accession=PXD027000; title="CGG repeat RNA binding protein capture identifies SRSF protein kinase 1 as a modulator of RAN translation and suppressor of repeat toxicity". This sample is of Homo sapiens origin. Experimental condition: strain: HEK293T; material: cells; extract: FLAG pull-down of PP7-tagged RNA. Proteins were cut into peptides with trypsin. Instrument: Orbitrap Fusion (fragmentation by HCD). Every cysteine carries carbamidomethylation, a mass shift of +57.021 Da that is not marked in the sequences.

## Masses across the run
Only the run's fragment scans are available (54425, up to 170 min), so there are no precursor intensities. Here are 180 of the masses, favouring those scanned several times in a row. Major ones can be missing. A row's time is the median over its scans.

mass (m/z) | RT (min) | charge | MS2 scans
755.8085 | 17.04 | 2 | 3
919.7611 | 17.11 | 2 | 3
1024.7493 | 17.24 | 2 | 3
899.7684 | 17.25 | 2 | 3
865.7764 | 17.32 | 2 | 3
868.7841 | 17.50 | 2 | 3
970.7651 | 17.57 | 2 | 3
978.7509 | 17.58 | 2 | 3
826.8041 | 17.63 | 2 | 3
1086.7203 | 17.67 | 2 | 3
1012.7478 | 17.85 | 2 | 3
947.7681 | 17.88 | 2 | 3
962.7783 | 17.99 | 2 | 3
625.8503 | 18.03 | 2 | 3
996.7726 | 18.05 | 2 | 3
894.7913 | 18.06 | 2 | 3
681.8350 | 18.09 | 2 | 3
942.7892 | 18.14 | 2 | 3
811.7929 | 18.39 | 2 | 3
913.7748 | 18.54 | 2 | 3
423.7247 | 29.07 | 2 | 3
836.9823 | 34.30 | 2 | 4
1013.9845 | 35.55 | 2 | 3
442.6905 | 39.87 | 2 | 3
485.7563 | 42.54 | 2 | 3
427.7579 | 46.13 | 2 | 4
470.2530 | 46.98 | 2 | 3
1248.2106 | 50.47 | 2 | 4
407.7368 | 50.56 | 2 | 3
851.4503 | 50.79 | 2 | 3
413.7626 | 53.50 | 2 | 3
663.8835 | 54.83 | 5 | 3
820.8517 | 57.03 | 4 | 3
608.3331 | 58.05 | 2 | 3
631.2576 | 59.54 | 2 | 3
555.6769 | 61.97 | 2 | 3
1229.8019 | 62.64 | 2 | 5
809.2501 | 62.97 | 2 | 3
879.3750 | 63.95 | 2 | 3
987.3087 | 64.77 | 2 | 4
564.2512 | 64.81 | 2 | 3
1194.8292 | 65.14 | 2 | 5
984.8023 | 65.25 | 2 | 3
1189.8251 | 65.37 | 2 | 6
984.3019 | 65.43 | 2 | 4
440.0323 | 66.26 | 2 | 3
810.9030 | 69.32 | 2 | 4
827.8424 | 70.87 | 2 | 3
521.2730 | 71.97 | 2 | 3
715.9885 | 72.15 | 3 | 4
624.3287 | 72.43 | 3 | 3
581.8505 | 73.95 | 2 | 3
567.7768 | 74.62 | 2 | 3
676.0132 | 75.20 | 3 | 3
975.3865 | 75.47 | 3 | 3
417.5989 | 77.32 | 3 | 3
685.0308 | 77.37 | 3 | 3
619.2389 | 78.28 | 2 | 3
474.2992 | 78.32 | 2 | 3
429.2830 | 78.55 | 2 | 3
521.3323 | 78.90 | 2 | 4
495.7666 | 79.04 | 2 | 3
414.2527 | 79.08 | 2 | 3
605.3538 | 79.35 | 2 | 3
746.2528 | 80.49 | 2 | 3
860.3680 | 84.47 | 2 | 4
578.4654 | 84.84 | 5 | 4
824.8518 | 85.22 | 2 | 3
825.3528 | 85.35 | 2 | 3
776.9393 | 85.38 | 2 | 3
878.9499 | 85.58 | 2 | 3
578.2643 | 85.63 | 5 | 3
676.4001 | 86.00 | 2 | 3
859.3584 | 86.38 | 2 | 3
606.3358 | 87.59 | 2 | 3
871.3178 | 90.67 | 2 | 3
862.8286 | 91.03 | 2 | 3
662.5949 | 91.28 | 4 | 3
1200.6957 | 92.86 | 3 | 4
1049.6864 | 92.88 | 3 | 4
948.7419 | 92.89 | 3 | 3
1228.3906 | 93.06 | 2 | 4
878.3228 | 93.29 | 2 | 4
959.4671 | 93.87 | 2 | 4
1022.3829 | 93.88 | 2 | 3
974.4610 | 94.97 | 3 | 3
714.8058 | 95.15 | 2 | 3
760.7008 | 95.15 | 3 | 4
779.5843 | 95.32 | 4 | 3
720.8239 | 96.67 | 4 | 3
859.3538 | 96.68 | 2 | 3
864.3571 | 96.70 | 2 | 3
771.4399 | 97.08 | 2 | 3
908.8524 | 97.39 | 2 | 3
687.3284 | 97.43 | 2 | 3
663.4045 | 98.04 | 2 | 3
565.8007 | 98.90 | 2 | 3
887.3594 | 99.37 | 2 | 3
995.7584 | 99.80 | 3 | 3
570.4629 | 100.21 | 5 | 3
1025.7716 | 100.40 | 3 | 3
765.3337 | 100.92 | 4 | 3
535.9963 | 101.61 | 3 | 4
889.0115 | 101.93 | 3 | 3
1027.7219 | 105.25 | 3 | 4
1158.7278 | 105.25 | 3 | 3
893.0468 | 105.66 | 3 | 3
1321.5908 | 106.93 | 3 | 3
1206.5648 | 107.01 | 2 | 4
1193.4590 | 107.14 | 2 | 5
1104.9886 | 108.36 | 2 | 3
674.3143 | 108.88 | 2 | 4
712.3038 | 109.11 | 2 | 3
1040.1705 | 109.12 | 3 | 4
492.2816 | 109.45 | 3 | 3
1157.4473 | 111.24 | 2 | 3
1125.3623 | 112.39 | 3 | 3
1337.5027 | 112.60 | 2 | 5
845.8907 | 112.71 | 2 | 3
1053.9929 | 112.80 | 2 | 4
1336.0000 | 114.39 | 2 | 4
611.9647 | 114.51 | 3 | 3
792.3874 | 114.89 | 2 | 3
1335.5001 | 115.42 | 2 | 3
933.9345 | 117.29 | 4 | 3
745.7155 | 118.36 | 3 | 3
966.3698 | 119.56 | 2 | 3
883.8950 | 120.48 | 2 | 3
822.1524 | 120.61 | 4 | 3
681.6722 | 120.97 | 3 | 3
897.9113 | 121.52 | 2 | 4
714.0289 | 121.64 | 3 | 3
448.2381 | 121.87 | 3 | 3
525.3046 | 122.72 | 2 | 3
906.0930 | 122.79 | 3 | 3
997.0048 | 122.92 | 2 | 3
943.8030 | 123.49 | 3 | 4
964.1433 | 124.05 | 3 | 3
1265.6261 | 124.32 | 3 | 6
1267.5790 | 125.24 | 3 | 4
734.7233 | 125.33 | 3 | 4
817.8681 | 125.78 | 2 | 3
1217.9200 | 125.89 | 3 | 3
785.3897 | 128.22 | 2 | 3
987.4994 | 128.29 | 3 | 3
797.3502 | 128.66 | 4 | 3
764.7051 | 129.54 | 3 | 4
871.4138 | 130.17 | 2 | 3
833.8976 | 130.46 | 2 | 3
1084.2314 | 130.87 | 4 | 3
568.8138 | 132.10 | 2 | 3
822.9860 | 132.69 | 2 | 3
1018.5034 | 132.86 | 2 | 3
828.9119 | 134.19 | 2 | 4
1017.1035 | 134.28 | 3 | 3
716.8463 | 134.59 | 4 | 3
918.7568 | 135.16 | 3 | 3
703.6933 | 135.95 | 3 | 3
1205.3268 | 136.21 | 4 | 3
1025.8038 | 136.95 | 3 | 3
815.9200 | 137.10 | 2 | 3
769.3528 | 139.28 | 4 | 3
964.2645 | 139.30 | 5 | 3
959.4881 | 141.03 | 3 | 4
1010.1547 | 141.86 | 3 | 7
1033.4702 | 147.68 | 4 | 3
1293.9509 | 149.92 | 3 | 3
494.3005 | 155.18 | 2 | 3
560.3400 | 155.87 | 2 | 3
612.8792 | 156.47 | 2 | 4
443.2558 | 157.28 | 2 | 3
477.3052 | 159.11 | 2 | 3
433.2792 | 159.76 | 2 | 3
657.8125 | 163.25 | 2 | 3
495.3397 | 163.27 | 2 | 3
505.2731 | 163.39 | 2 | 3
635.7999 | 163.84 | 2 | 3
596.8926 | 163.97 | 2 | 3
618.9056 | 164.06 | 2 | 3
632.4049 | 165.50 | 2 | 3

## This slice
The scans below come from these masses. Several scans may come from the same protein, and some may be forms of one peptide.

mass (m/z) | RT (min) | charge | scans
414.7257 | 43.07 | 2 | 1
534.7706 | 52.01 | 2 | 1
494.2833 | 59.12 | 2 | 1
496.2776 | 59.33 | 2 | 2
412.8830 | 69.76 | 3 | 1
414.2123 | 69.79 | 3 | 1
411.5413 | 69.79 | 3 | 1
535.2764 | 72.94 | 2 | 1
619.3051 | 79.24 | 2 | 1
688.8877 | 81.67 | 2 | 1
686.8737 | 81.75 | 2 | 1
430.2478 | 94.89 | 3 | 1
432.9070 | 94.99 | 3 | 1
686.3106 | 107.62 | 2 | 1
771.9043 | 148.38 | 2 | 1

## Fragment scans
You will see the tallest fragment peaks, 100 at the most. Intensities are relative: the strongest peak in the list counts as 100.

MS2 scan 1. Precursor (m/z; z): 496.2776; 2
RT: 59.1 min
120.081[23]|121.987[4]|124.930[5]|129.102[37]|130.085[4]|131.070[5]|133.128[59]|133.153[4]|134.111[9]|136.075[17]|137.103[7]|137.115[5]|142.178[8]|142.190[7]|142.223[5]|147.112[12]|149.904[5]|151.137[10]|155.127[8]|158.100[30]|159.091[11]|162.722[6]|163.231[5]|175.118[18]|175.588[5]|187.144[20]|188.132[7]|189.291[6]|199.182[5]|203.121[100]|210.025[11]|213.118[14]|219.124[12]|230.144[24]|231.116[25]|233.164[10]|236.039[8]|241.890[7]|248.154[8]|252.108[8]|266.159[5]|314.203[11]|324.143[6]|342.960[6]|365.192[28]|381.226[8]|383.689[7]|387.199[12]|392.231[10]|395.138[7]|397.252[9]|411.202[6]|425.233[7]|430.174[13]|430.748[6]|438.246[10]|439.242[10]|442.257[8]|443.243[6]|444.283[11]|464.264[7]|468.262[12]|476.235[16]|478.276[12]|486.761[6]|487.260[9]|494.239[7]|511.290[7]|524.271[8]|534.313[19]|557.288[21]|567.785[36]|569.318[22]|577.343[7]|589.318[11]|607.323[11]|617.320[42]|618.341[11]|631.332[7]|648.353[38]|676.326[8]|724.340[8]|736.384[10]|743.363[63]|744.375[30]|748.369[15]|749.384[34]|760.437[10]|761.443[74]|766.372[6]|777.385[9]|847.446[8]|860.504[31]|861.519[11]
Annotated peaks: {"y1 +K(+8)": 155.127, "y3 +LE": 397.252, "y4 +H": 534.313, "y5 +N": 648.353, "y6 +I": 761.443, "y6(2+)": 381.226, "y7 +V": 860.504, "b2 +MV": 231.116, "y1-18": 137.115, "y2-18": 266.159, "y5-17": 631.332, "a2": 203.121, "internal INH": 365.192, "internal VINH": 464.264, "internal INHL": 478.276, "internal NHLE": 494.239}
Peptide: MVINHLEK(+8)
Confidence: secure, 99%

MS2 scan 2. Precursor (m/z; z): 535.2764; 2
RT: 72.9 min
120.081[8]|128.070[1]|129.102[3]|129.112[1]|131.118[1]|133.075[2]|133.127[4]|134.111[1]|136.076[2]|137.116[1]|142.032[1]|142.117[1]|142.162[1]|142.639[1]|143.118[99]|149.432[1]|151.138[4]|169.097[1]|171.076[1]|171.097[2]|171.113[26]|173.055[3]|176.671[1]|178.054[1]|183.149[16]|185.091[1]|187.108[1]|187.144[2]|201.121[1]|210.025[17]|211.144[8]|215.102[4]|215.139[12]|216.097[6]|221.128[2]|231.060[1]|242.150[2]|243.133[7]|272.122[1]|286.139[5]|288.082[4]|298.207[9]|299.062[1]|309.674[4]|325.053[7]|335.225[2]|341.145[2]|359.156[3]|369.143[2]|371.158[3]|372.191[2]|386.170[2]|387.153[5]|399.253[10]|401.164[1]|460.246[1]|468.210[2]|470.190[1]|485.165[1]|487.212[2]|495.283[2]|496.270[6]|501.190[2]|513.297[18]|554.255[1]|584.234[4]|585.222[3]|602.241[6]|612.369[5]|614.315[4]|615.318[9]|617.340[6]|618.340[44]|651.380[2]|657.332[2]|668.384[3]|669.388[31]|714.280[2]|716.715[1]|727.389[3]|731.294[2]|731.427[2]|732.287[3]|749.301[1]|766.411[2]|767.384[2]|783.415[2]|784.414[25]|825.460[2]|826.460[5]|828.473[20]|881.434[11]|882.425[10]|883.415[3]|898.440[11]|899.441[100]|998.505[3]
Annotated peaks: {"y1 +K(+4)": 151.138, "y2 +F": 298.207, "y3 +T": 399.253, "y4 +N": 513.297, "y5 +V": 612.369, "y6 +G": 669.388, "y7 +D": 784.414, "y8 +D": 899.441, "y9 +V": 998.505, "b2 +AV": 171.113, "b3 +D": 286.139, "b4 +D": 401.164, "y1-18": 133.127, "y1-17": 134.111, "y4-18": 495.283, "y4-17": 496.270, "y6-18": 651.380, "y7-18": 766.411, "y7-17": 767.384, "y8-18": 881.434, "a2": 143.118, "internal DG": 173.055, "internal VD-28": 187.108, "internal VD": 215.102, "internal NT": 216.097, "internal DD": 231.060, "internal DGV": 272.122, "internal DDG": 288.082, "internal GVNT": 372.191, "internal VDDG": 387.153, "immonium F": 120.081}
Peptide: AVDDGVNTFK(+4)
Confidence: secure, 99%

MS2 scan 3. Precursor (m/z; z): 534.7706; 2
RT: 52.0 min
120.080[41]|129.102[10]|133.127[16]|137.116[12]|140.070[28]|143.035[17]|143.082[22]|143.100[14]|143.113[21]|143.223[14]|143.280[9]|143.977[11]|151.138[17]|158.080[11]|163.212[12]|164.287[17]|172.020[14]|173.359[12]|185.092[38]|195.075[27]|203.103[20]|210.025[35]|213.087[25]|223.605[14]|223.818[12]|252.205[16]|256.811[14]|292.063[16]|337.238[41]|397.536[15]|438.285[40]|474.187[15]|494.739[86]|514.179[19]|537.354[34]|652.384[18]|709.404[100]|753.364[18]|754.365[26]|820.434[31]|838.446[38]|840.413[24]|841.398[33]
Annotated peaks: {"y1 +K(+4)": 151.138, "y3 +SV": 337.238, "y4 +T": 438.285, "y5 +V": 537.354, "y6 +D": 652.384, "y7 +G": 709.404, "y8 +E": 838.446, "y1-18": 133.127, "y8-18": 820.434, "b2-18": 213.087, "b5-18": 514.179, "a2": 203.103}
Peptide: ETEGDVTSVK(+4)
Confidence: secure, 99%

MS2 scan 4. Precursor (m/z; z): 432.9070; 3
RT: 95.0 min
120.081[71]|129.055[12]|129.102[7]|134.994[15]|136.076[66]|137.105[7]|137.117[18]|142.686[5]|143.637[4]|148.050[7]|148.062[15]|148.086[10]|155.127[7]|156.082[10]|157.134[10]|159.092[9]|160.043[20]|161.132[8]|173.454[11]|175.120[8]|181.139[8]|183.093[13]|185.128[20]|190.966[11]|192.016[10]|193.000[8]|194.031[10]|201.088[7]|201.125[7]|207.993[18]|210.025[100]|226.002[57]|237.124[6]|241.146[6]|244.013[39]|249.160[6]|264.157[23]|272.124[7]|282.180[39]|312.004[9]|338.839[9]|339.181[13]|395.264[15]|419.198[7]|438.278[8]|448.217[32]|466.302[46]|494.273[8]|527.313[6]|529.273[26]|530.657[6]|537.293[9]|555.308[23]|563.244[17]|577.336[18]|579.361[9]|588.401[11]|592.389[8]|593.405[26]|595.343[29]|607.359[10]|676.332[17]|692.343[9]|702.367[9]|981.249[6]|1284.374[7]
Annotated peaks: {"y1 +R(+10)": 185.128, "y2 +P": 282.180, "y3 +I": 395.264, "y4 +A": 466.302, "y5 +E": 595.343, "b5": 555.308, "b6 +F": 702.367, "y5-18": 577.336, "b5-18": 537.293, "internal AEA": 272.124, "immonium F": 120.081}
Peptide: K(+8)FAEAFEAIPR(+10)
Confidence: secure, 99%

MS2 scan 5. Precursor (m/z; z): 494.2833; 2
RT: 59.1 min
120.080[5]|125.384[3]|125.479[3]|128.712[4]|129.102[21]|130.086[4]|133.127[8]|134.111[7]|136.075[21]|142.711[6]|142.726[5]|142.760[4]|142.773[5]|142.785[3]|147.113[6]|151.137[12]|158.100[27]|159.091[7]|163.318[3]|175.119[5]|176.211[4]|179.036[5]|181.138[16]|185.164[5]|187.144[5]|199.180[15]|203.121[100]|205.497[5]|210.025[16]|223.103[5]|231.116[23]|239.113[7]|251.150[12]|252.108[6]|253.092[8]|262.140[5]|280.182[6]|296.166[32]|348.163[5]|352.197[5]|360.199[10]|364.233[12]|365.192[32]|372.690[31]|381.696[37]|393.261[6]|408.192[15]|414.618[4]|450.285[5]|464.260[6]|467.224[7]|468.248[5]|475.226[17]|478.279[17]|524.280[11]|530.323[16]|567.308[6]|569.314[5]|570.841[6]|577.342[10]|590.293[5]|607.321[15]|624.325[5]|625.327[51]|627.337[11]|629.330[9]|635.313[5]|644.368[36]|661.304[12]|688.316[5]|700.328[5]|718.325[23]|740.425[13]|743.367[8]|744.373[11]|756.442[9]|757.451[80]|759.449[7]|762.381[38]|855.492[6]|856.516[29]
Relative to scan 1, the neutral mass is about 3.99 Da lighter. Shared peaks include that scan's b2. Shifted by that mass: that scan's y1 to 151.137, y3 to 393.261, y4 to 530.323, y5 to 644.368, y6 to 757.451.
Annotated peaks: {"y1 +K(+4)": 151.137, "y2 +E": 280.182, "y3 +L": 393.261, "y4 +H": 530.323, "y5 +N": 644.368, "y6 +I": 757.451, "y7 +V": 856.516, "b2 +MV": 231.116, "y1-18": 133.127, "y1-17": 134.111, "y5-17": 627.337, "y6-17": 740.425, "a2": 203.121, "internal INH": 365.192, "internal VINH": 464.260, "internal INHL": 478.279}
Peptide: MVINHLEK(+4)
Confidence: secure, 99%

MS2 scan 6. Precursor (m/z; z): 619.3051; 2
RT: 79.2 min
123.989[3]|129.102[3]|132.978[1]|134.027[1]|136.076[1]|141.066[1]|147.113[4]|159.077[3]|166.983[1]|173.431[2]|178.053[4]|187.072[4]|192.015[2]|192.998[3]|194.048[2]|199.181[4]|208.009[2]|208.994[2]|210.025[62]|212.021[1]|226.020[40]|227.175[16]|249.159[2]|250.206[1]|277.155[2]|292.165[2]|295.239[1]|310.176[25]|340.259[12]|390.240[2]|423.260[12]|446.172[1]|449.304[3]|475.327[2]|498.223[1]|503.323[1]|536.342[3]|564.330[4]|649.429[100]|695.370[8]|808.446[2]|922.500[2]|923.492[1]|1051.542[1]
Annotated peaks: {"y2 +VK(+4)": 250.206, "y4 +AQ": 449.304, "y5 +D": 564.330, "y6 +M": 695.370, "y8 +NL": 922.500, "y9 +E": 1051.542, "b2 +GE": 187.072, "a2": 159.077}
Peptide: GEENLMDAQVK(+4)
Confidence: probable, 90%

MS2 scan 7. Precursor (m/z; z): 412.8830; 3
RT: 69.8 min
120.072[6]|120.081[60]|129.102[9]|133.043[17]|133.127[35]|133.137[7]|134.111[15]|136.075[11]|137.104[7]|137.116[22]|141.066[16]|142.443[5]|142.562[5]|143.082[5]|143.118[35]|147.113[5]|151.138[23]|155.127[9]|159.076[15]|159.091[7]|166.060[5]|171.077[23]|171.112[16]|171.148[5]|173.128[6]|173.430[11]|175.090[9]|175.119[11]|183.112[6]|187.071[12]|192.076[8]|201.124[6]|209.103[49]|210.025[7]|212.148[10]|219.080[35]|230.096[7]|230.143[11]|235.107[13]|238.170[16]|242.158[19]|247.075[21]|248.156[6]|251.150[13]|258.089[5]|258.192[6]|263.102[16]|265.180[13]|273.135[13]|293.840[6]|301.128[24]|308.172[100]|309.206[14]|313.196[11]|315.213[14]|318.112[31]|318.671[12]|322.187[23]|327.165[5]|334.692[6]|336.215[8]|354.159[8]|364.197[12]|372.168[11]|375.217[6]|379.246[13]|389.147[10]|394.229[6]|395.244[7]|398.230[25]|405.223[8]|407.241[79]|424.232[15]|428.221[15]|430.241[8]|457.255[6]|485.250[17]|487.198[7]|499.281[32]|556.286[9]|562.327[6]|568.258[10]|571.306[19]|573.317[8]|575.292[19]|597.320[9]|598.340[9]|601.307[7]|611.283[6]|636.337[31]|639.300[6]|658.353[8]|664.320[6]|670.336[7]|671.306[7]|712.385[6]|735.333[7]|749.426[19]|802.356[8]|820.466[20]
Annotated peaks: {"y1 +K(+4)": 151.138, "y2 +N": 265.180, "y3 +A": 336.215, "y4 +Y": 499.281, "y5 +H": 636.337, "y5(2+)": 318.671, "y6 +L": 749.426, "y6(2+)": 375.217, "y7 +A": 820.466, "b2 +VA": 171.112, "b6": 601.307, "y1-18": 133.127, "y1-17": 134.111, "y2-17": 248.156, "a2": 143.118, "immonium Y": 136.075}
Peptide: VADMALHYANK(+4)
Confidence: secure, 99%

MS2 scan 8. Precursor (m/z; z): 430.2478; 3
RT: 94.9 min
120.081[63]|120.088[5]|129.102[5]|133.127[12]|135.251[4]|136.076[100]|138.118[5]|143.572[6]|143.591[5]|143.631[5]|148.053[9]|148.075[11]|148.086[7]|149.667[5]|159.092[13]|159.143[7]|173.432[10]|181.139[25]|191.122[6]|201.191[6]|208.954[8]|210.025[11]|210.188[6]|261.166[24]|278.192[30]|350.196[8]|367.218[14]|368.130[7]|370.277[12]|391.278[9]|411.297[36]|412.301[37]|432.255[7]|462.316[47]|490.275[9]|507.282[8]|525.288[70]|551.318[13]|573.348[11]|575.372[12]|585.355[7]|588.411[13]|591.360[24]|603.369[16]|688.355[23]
Annotated peaks: {"y1 +R(+6)": 181.139, "y2 +P": 278.192, "y3 +I": 391.278, "y4 +A": 462.316, "y5 +E": 591.360, "b5": 551.318, "y2-17": 261.166, "y5-18": 573.348, "immonium F": 120.081}
Peptide: K(+4)FAEAFEAIPR(+6)
Confidence: secure, 99%

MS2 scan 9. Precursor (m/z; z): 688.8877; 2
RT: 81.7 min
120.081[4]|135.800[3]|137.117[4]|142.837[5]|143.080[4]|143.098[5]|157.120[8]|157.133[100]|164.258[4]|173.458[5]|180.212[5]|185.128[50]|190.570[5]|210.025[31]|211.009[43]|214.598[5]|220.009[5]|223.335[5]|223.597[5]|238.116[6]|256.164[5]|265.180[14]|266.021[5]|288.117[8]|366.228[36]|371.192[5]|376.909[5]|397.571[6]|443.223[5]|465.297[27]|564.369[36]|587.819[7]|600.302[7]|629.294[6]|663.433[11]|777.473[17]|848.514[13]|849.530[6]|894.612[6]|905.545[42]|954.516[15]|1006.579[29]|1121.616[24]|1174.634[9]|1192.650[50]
Annotated peaks: {"y3 +GGK(+4)": 265.180, "y4 +T": 366.228, "y5 +V": 465.297, "y6 +V": 564.369, "y7 +V": 663.433, "y8 +N": 777.473, "y9 +A": 848.514, "y10 +G": 905.545, "y11 +T": 1006.579, "y12 +D": 1121.616, "y13 +A": 1192.650, "b2 +AI": 185.128, "b3 +A": 256.164, "b4 +D": 371.192, "b7 +TGA": 600.302, "y13-18": 1174.634, "y13-18(2+)": 587.819, "a2": 157.133, "internal ADT": 288.117}
Peptide: AIADTGANVVVTGGK(+4)
Confidence: secure, 99%

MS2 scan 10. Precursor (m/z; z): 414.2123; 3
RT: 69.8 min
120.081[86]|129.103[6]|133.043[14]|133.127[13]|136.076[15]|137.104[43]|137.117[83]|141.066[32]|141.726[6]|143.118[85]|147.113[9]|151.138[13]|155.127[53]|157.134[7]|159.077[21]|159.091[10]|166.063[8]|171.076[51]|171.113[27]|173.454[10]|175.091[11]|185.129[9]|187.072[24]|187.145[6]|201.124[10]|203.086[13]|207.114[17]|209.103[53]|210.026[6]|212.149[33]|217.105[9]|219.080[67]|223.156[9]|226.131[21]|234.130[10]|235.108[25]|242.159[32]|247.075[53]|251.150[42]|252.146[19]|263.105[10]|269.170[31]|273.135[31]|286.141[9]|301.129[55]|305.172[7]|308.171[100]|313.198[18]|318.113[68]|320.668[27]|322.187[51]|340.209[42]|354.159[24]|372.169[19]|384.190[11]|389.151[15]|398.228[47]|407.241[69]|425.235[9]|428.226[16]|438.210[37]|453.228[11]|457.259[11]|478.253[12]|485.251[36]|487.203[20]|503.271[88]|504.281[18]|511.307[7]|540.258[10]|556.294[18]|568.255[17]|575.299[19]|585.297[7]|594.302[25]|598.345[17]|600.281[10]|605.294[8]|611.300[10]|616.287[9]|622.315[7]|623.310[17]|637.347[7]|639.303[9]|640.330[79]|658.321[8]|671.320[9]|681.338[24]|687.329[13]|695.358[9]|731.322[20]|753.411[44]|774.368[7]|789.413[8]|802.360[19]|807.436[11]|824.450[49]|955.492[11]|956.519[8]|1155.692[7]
Against scan 7, this peptide measures about 3.99 Da heavier. The peaks in common include scan 7's b2. Shifted by that mass: scan 7's y1 to 155.127, y2 to 269.170, y3 to 340.209, y4 to 503.271, y5 to 640.330.
Annotated peaks: {"y1 +K(+8)": 155.127, "y2 +N": 269.170, "y3 +A": 340.209, "y4 +Y": 503.271, "y5 +H": 640.330, "y5(2+)": 320.668, "y6 +L": 753.411, "y7 +A": 824.450, "y8 +M": 955.492, "y8(2+)": 478.253, "b2 +VA": 171.113, "b3 +D": 286.141, "y1-18": 137.117, "y2-17": 252.146, "y5-17": 623.310, "a2": 143.118, "internal ADM": 318.113, "internal ALH": 322.187, "internal HYA": 372.169, "internal ADMA": 389.151, "internal MALH": 453.228, "internal ALHY": 485.251, "immonium Y": 136.076}
Peptide: VADMALHYANK(+8)
Confidence: secure, 99%

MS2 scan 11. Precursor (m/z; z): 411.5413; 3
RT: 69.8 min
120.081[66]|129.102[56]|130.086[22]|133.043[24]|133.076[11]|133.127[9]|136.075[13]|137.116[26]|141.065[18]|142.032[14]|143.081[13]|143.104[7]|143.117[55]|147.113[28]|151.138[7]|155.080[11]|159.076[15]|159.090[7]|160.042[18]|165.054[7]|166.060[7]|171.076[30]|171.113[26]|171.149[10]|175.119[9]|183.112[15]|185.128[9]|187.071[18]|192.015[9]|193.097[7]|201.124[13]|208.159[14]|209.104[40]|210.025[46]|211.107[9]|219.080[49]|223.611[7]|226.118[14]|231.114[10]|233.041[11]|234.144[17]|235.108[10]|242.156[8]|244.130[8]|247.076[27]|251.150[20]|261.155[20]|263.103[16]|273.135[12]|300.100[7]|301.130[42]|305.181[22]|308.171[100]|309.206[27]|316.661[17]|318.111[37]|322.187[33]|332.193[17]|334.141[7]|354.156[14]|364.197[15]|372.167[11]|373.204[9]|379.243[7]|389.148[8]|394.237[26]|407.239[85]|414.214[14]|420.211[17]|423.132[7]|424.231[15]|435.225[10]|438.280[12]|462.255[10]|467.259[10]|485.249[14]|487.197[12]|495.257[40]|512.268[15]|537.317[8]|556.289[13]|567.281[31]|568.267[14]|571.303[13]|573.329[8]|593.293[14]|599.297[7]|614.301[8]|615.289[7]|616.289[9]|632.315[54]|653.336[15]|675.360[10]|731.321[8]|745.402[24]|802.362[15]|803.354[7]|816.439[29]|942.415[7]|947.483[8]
Relative to scan 7, this peptide measures about 4.03 Da lighter. Shared peaks include that scan's b2. Moved by the same mass: scan 7's y1 to 147.113, y2 to 261.155, y3 to 332.193, y4 to 495.257, y5 to 632.315.
Annotated peaks: {"y1 +K": 147.113, "y2 +N": 261.155, "y3 +A": 332.193, "y4 +Y": 495.257, "y5 +H": 632.315, "y5(2+)": 316.661, "y6 +L": 745.402, "y6(2+)": 373.204, "y7 +A": 816.439, "y8 +M": 947.483, "y10(2+) +AD": 567.281, "b2 +VA": 171.113, "y1-18": 129.102, "y1-17": 130.086, "y2-17": 244.130, "y5-17": 615.289, "a2": 143.117, "internal ADM": 318.111, "internal ALH": 322.187, "internal HYA": 372.167, "internal ADMA": 389.148, "internal LHY": 414.214, "internal ALHY": 485.249, "immonium Y": 136.075}
Peptide: VADMALHYANK
Confidence: secure, 99%

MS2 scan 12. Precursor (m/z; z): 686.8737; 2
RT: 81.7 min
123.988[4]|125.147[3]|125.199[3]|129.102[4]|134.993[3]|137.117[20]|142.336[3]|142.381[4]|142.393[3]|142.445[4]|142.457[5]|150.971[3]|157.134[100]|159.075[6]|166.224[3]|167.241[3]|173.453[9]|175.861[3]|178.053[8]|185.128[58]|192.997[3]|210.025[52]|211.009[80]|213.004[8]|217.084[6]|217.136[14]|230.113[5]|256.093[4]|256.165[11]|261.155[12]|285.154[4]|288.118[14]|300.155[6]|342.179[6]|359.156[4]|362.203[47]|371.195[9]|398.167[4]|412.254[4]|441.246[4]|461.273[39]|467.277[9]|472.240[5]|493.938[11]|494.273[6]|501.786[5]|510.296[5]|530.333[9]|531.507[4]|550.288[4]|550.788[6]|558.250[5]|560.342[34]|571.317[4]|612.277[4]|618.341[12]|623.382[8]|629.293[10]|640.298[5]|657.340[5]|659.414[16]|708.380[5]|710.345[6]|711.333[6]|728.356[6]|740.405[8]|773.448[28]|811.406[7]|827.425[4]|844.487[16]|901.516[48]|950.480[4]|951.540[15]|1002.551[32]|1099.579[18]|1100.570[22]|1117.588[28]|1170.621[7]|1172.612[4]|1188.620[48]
Relative to scan 9, this peptide measures about 4.03 Da lighter. Recurring here: that scan's b2, b3 and b4. Moved by the same mass: scan 9's y3 to 261.155, y4 to 362.203, y5 to 461.273, y6 to 560.342, y7 to 659.414.
Annotated peaks: {"y3 +GGK": 261.155, "y4 +T": 362.203, "y5 +V": 461.273, "y6 +V": 560.342, "y7 +V": 659.414, "y8 +N": 773.448, "y9 +A": 844.487, "y10 +G": 901.516, "y11 +T": 1002.551, "y11(2+)": 501.786, "y12 +D": 1117.588, "y13 +A": 1188.620, "b2 +AI": 185.128, "b3 +A": 256.165, "b4 +D": 371.195, "b5 +T": 472.240, "y1-18": 129.102, "y12-18": 1099.579, "y12-17": 1100.570, "y12-18(2+)": 550.288, "y12-17(2+)": 550.788, "y13-18": 1170.621, "a2": 157.134, "internal TG": 159.075, "internal DT": 217.084, "internal TGA": 230.113, "internal ANV": 285.154, "internal ADT": 288.118, "internal IAD": 300.155, "internal GANV": 342.179, "internal NVVV": 412.254}
Peptide: AIADTGANVVVTGGK
Confidence: secure, 99%

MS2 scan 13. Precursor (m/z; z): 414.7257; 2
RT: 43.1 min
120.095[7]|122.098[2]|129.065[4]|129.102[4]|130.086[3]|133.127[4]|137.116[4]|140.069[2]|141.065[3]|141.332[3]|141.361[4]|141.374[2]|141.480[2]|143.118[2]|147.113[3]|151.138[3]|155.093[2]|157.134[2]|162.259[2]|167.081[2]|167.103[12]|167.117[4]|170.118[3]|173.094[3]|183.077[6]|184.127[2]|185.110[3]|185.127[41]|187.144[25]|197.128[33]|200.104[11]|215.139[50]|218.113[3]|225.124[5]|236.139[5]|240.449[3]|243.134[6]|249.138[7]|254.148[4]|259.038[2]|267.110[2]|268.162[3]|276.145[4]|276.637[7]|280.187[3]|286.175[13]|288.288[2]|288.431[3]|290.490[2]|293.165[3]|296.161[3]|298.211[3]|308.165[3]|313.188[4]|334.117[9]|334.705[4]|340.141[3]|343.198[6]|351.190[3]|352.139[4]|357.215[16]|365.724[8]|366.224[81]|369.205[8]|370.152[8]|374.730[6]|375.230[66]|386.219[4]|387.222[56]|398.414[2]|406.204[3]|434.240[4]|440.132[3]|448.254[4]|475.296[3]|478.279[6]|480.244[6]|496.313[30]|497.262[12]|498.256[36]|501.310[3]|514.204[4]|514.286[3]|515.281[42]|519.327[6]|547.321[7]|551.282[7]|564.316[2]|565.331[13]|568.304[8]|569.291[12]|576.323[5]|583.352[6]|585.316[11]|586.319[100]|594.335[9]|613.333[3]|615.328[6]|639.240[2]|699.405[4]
Annotated peaks: {"y1 +R(+10)": 185.127, "y2 +T": 286.175, "y3 +T": 387.222, "y4 +Q": 515.281, "y5 +A": 586.319, "y6 +L": 699.405, "b2 +EL": 243.134, "y1-18": 167.117, "y2-18": 268.162, "y4-17": 498.256, "y4-18(2+)": 249.138, "y5-18": 568.304, "y5-17": 569.291, "b2-18": 225.124, "b3-18": 296.161, "a2": 215.139, "internal AQ": 200.104, "internal LAQ": 313.188}
Peptide: ELAQTTR(+10)
Confidence: secure, 99%

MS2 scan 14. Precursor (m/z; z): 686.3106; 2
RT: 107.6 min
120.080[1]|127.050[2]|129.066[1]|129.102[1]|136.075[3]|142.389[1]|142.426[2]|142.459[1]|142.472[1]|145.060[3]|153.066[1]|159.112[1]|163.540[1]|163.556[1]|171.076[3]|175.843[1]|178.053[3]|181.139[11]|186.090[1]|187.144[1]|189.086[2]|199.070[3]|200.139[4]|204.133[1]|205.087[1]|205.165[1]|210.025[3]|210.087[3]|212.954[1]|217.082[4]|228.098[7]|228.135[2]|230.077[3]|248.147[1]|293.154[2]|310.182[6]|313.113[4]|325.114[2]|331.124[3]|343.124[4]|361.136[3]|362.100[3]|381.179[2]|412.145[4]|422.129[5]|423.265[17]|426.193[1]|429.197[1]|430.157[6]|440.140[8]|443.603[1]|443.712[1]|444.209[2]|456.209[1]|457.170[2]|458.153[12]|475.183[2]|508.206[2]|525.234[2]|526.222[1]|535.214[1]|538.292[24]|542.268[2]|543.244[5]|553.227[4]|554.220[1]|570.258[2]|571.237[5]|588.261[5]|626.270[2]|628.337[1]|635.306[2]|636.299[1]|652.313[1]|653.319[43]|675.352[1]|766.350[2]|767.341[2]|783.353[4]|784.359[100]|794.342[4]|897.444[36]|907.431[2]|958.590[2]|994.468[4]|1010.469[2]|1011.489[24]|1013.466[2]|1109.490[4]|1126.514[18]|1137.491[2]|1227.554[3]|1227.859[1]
Annotated peaks: {"y1 +R(+6)": 181.139, "y2 +E": 310.182, "y3 +I": 423.265, "y4 +D": 538.292, "y5 +D": 653.319, "y6 +M": 784.359, "y7 +L": 897.444, "y8 +N": 1011.489, "y9 +D": 1126.514, "y10 +T": 1227.554, "b2 +GS": 145.060, "b4 +TD": 361.136, "b5 +N": 475.183, "b6 +L": 588.261, "y2-17": 293.154, "y5-18": 635.306, "y5-17": 636.299, "y6-18": 766.350, "y6-17": 767.341, "y8-17": 994.468, "y9-17": 1109.490, "b2-18": 127.050, "b3-18": 228.098, "b4-18": 343.124, "b5-18": 457.170, "b5-17": 458.153, "b6-17": 571.237, "internal ST-18": 171.076, "internal ST": 189.086, "internal TD-18": 199.070, "internal NL-28": 200.139, "internal TD": 217.082, "internal NL": 228.135, "internal DN": 230.077, "internal TDN-18": 313.113, "internal TDN": 331.124, "internal MDD": 362.100, "internal TDNL": 444.209}
Peptide: GSTDNLMDDIER(+6)
Confidence: secure, 99%

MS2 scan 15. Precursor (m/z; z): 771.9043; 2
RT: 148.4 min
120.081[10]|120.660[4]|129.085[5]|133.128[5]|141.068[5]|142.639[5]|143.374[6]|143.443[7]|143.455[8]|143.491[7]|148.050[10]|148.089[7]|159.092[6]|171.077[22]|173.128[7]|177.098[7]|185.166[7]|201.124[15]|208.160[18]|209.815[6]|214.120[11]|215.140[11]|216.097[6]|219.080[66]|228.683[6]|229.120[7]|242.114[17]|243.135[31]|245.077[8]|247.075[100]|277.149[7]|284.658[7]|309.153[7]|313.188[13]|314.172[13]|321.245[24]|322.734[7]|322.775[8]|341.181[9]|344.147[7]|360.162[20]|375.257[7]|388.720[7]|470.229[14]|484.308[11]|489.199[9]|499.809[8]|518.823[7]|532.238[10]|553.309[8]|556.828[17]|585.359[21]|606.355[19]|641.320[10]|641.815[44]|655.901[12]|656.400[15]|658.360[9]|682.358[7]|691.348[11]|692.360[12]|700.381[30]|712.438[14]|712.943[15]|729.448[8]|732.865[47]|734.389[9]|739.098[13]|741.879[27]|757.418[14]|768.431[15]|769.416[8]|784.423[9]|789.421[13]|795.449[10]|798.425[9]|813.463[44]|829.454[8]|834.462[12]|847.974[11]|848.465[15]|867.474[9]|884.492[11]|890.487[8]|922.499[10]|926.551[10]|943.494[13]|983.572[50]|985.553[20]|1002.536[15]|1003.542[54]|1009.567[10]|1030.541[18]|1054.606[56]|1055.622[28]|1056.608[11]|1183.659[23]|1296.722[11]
Annotated peaks: {"y2 +GK(+4)": 208.160, "y3 +L": 321.245, "y4 +Y": 484.308, "y5 +T": 585.359, "y6 +D": 700.381, "y7 +L": 813.463, "y8 +I": 926.551, "y9 +G": 983.572, "y10 +A": 1054.606, "y11 +E": 1183.659, "y12 +L": 1296.722, "b2 +DM": 247.075, "b3 +L": 360.162, "b4 +E": 489.199, "y1-18": 133.128, "y6-18": 682.358, "y7-18": 795.449, "a2": 219.080, "internal LEA": 314.172}
Peptide: DMLEAGILDTYLGK(+4)
Confidence: secure, 99%

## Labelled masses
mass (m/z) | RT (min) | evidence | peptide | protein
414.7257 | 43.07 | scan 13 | ELAQTTR(+10) | CCT8
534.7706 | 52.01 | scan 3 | ETEGDVTSVK(+4) | CCT8
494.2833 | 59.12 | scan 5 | MVINHLEK(+4) | CCT8
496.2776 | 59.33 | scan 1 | MVINHLEK(+8) | CCT8
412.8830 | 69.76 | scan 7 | VADMALHYANK(+4) | CCT8
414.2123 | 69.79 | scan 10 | VADMALHYANK(+8) | CCT8
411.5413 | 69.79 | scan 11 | VADMALHYANK | CCT8
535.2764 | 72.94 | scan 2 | AVDDGVNTFK(+4) | CCT8
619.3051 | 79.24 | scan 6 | GEENLMDAQVK(+4) | CCT8
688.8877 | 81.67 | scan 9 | AIADTGANVVVTGGK(+4) | CCT8
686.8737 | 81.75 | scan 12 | AIADTGANVVVTGGK | CCT8
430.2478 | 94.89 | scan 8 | K(+4)FAEAFEAIPR(+6) | CCT8
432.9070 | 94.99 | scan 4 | K(+8)FAEAFEAIPR(+10) | CCT8
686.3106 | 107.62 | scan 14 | GSTDNLMDDIER(+6) | CCT8
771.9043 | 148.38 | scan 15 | DMLEAGILDTYLGK(+4) | CCT8

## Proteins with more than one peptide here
- Scans 1, 2, 3, 4, 5, 6, 7, 8, 9, 10, 11, 12, 13, 14 and 15: 10 peptides of T-complex protein 1 subunit theta (CCT8, P50990). These scans cover residues 38-44, 55-62, 226-235, 271-307, 379-400, 440-450 and 491-504 of its 548 residues.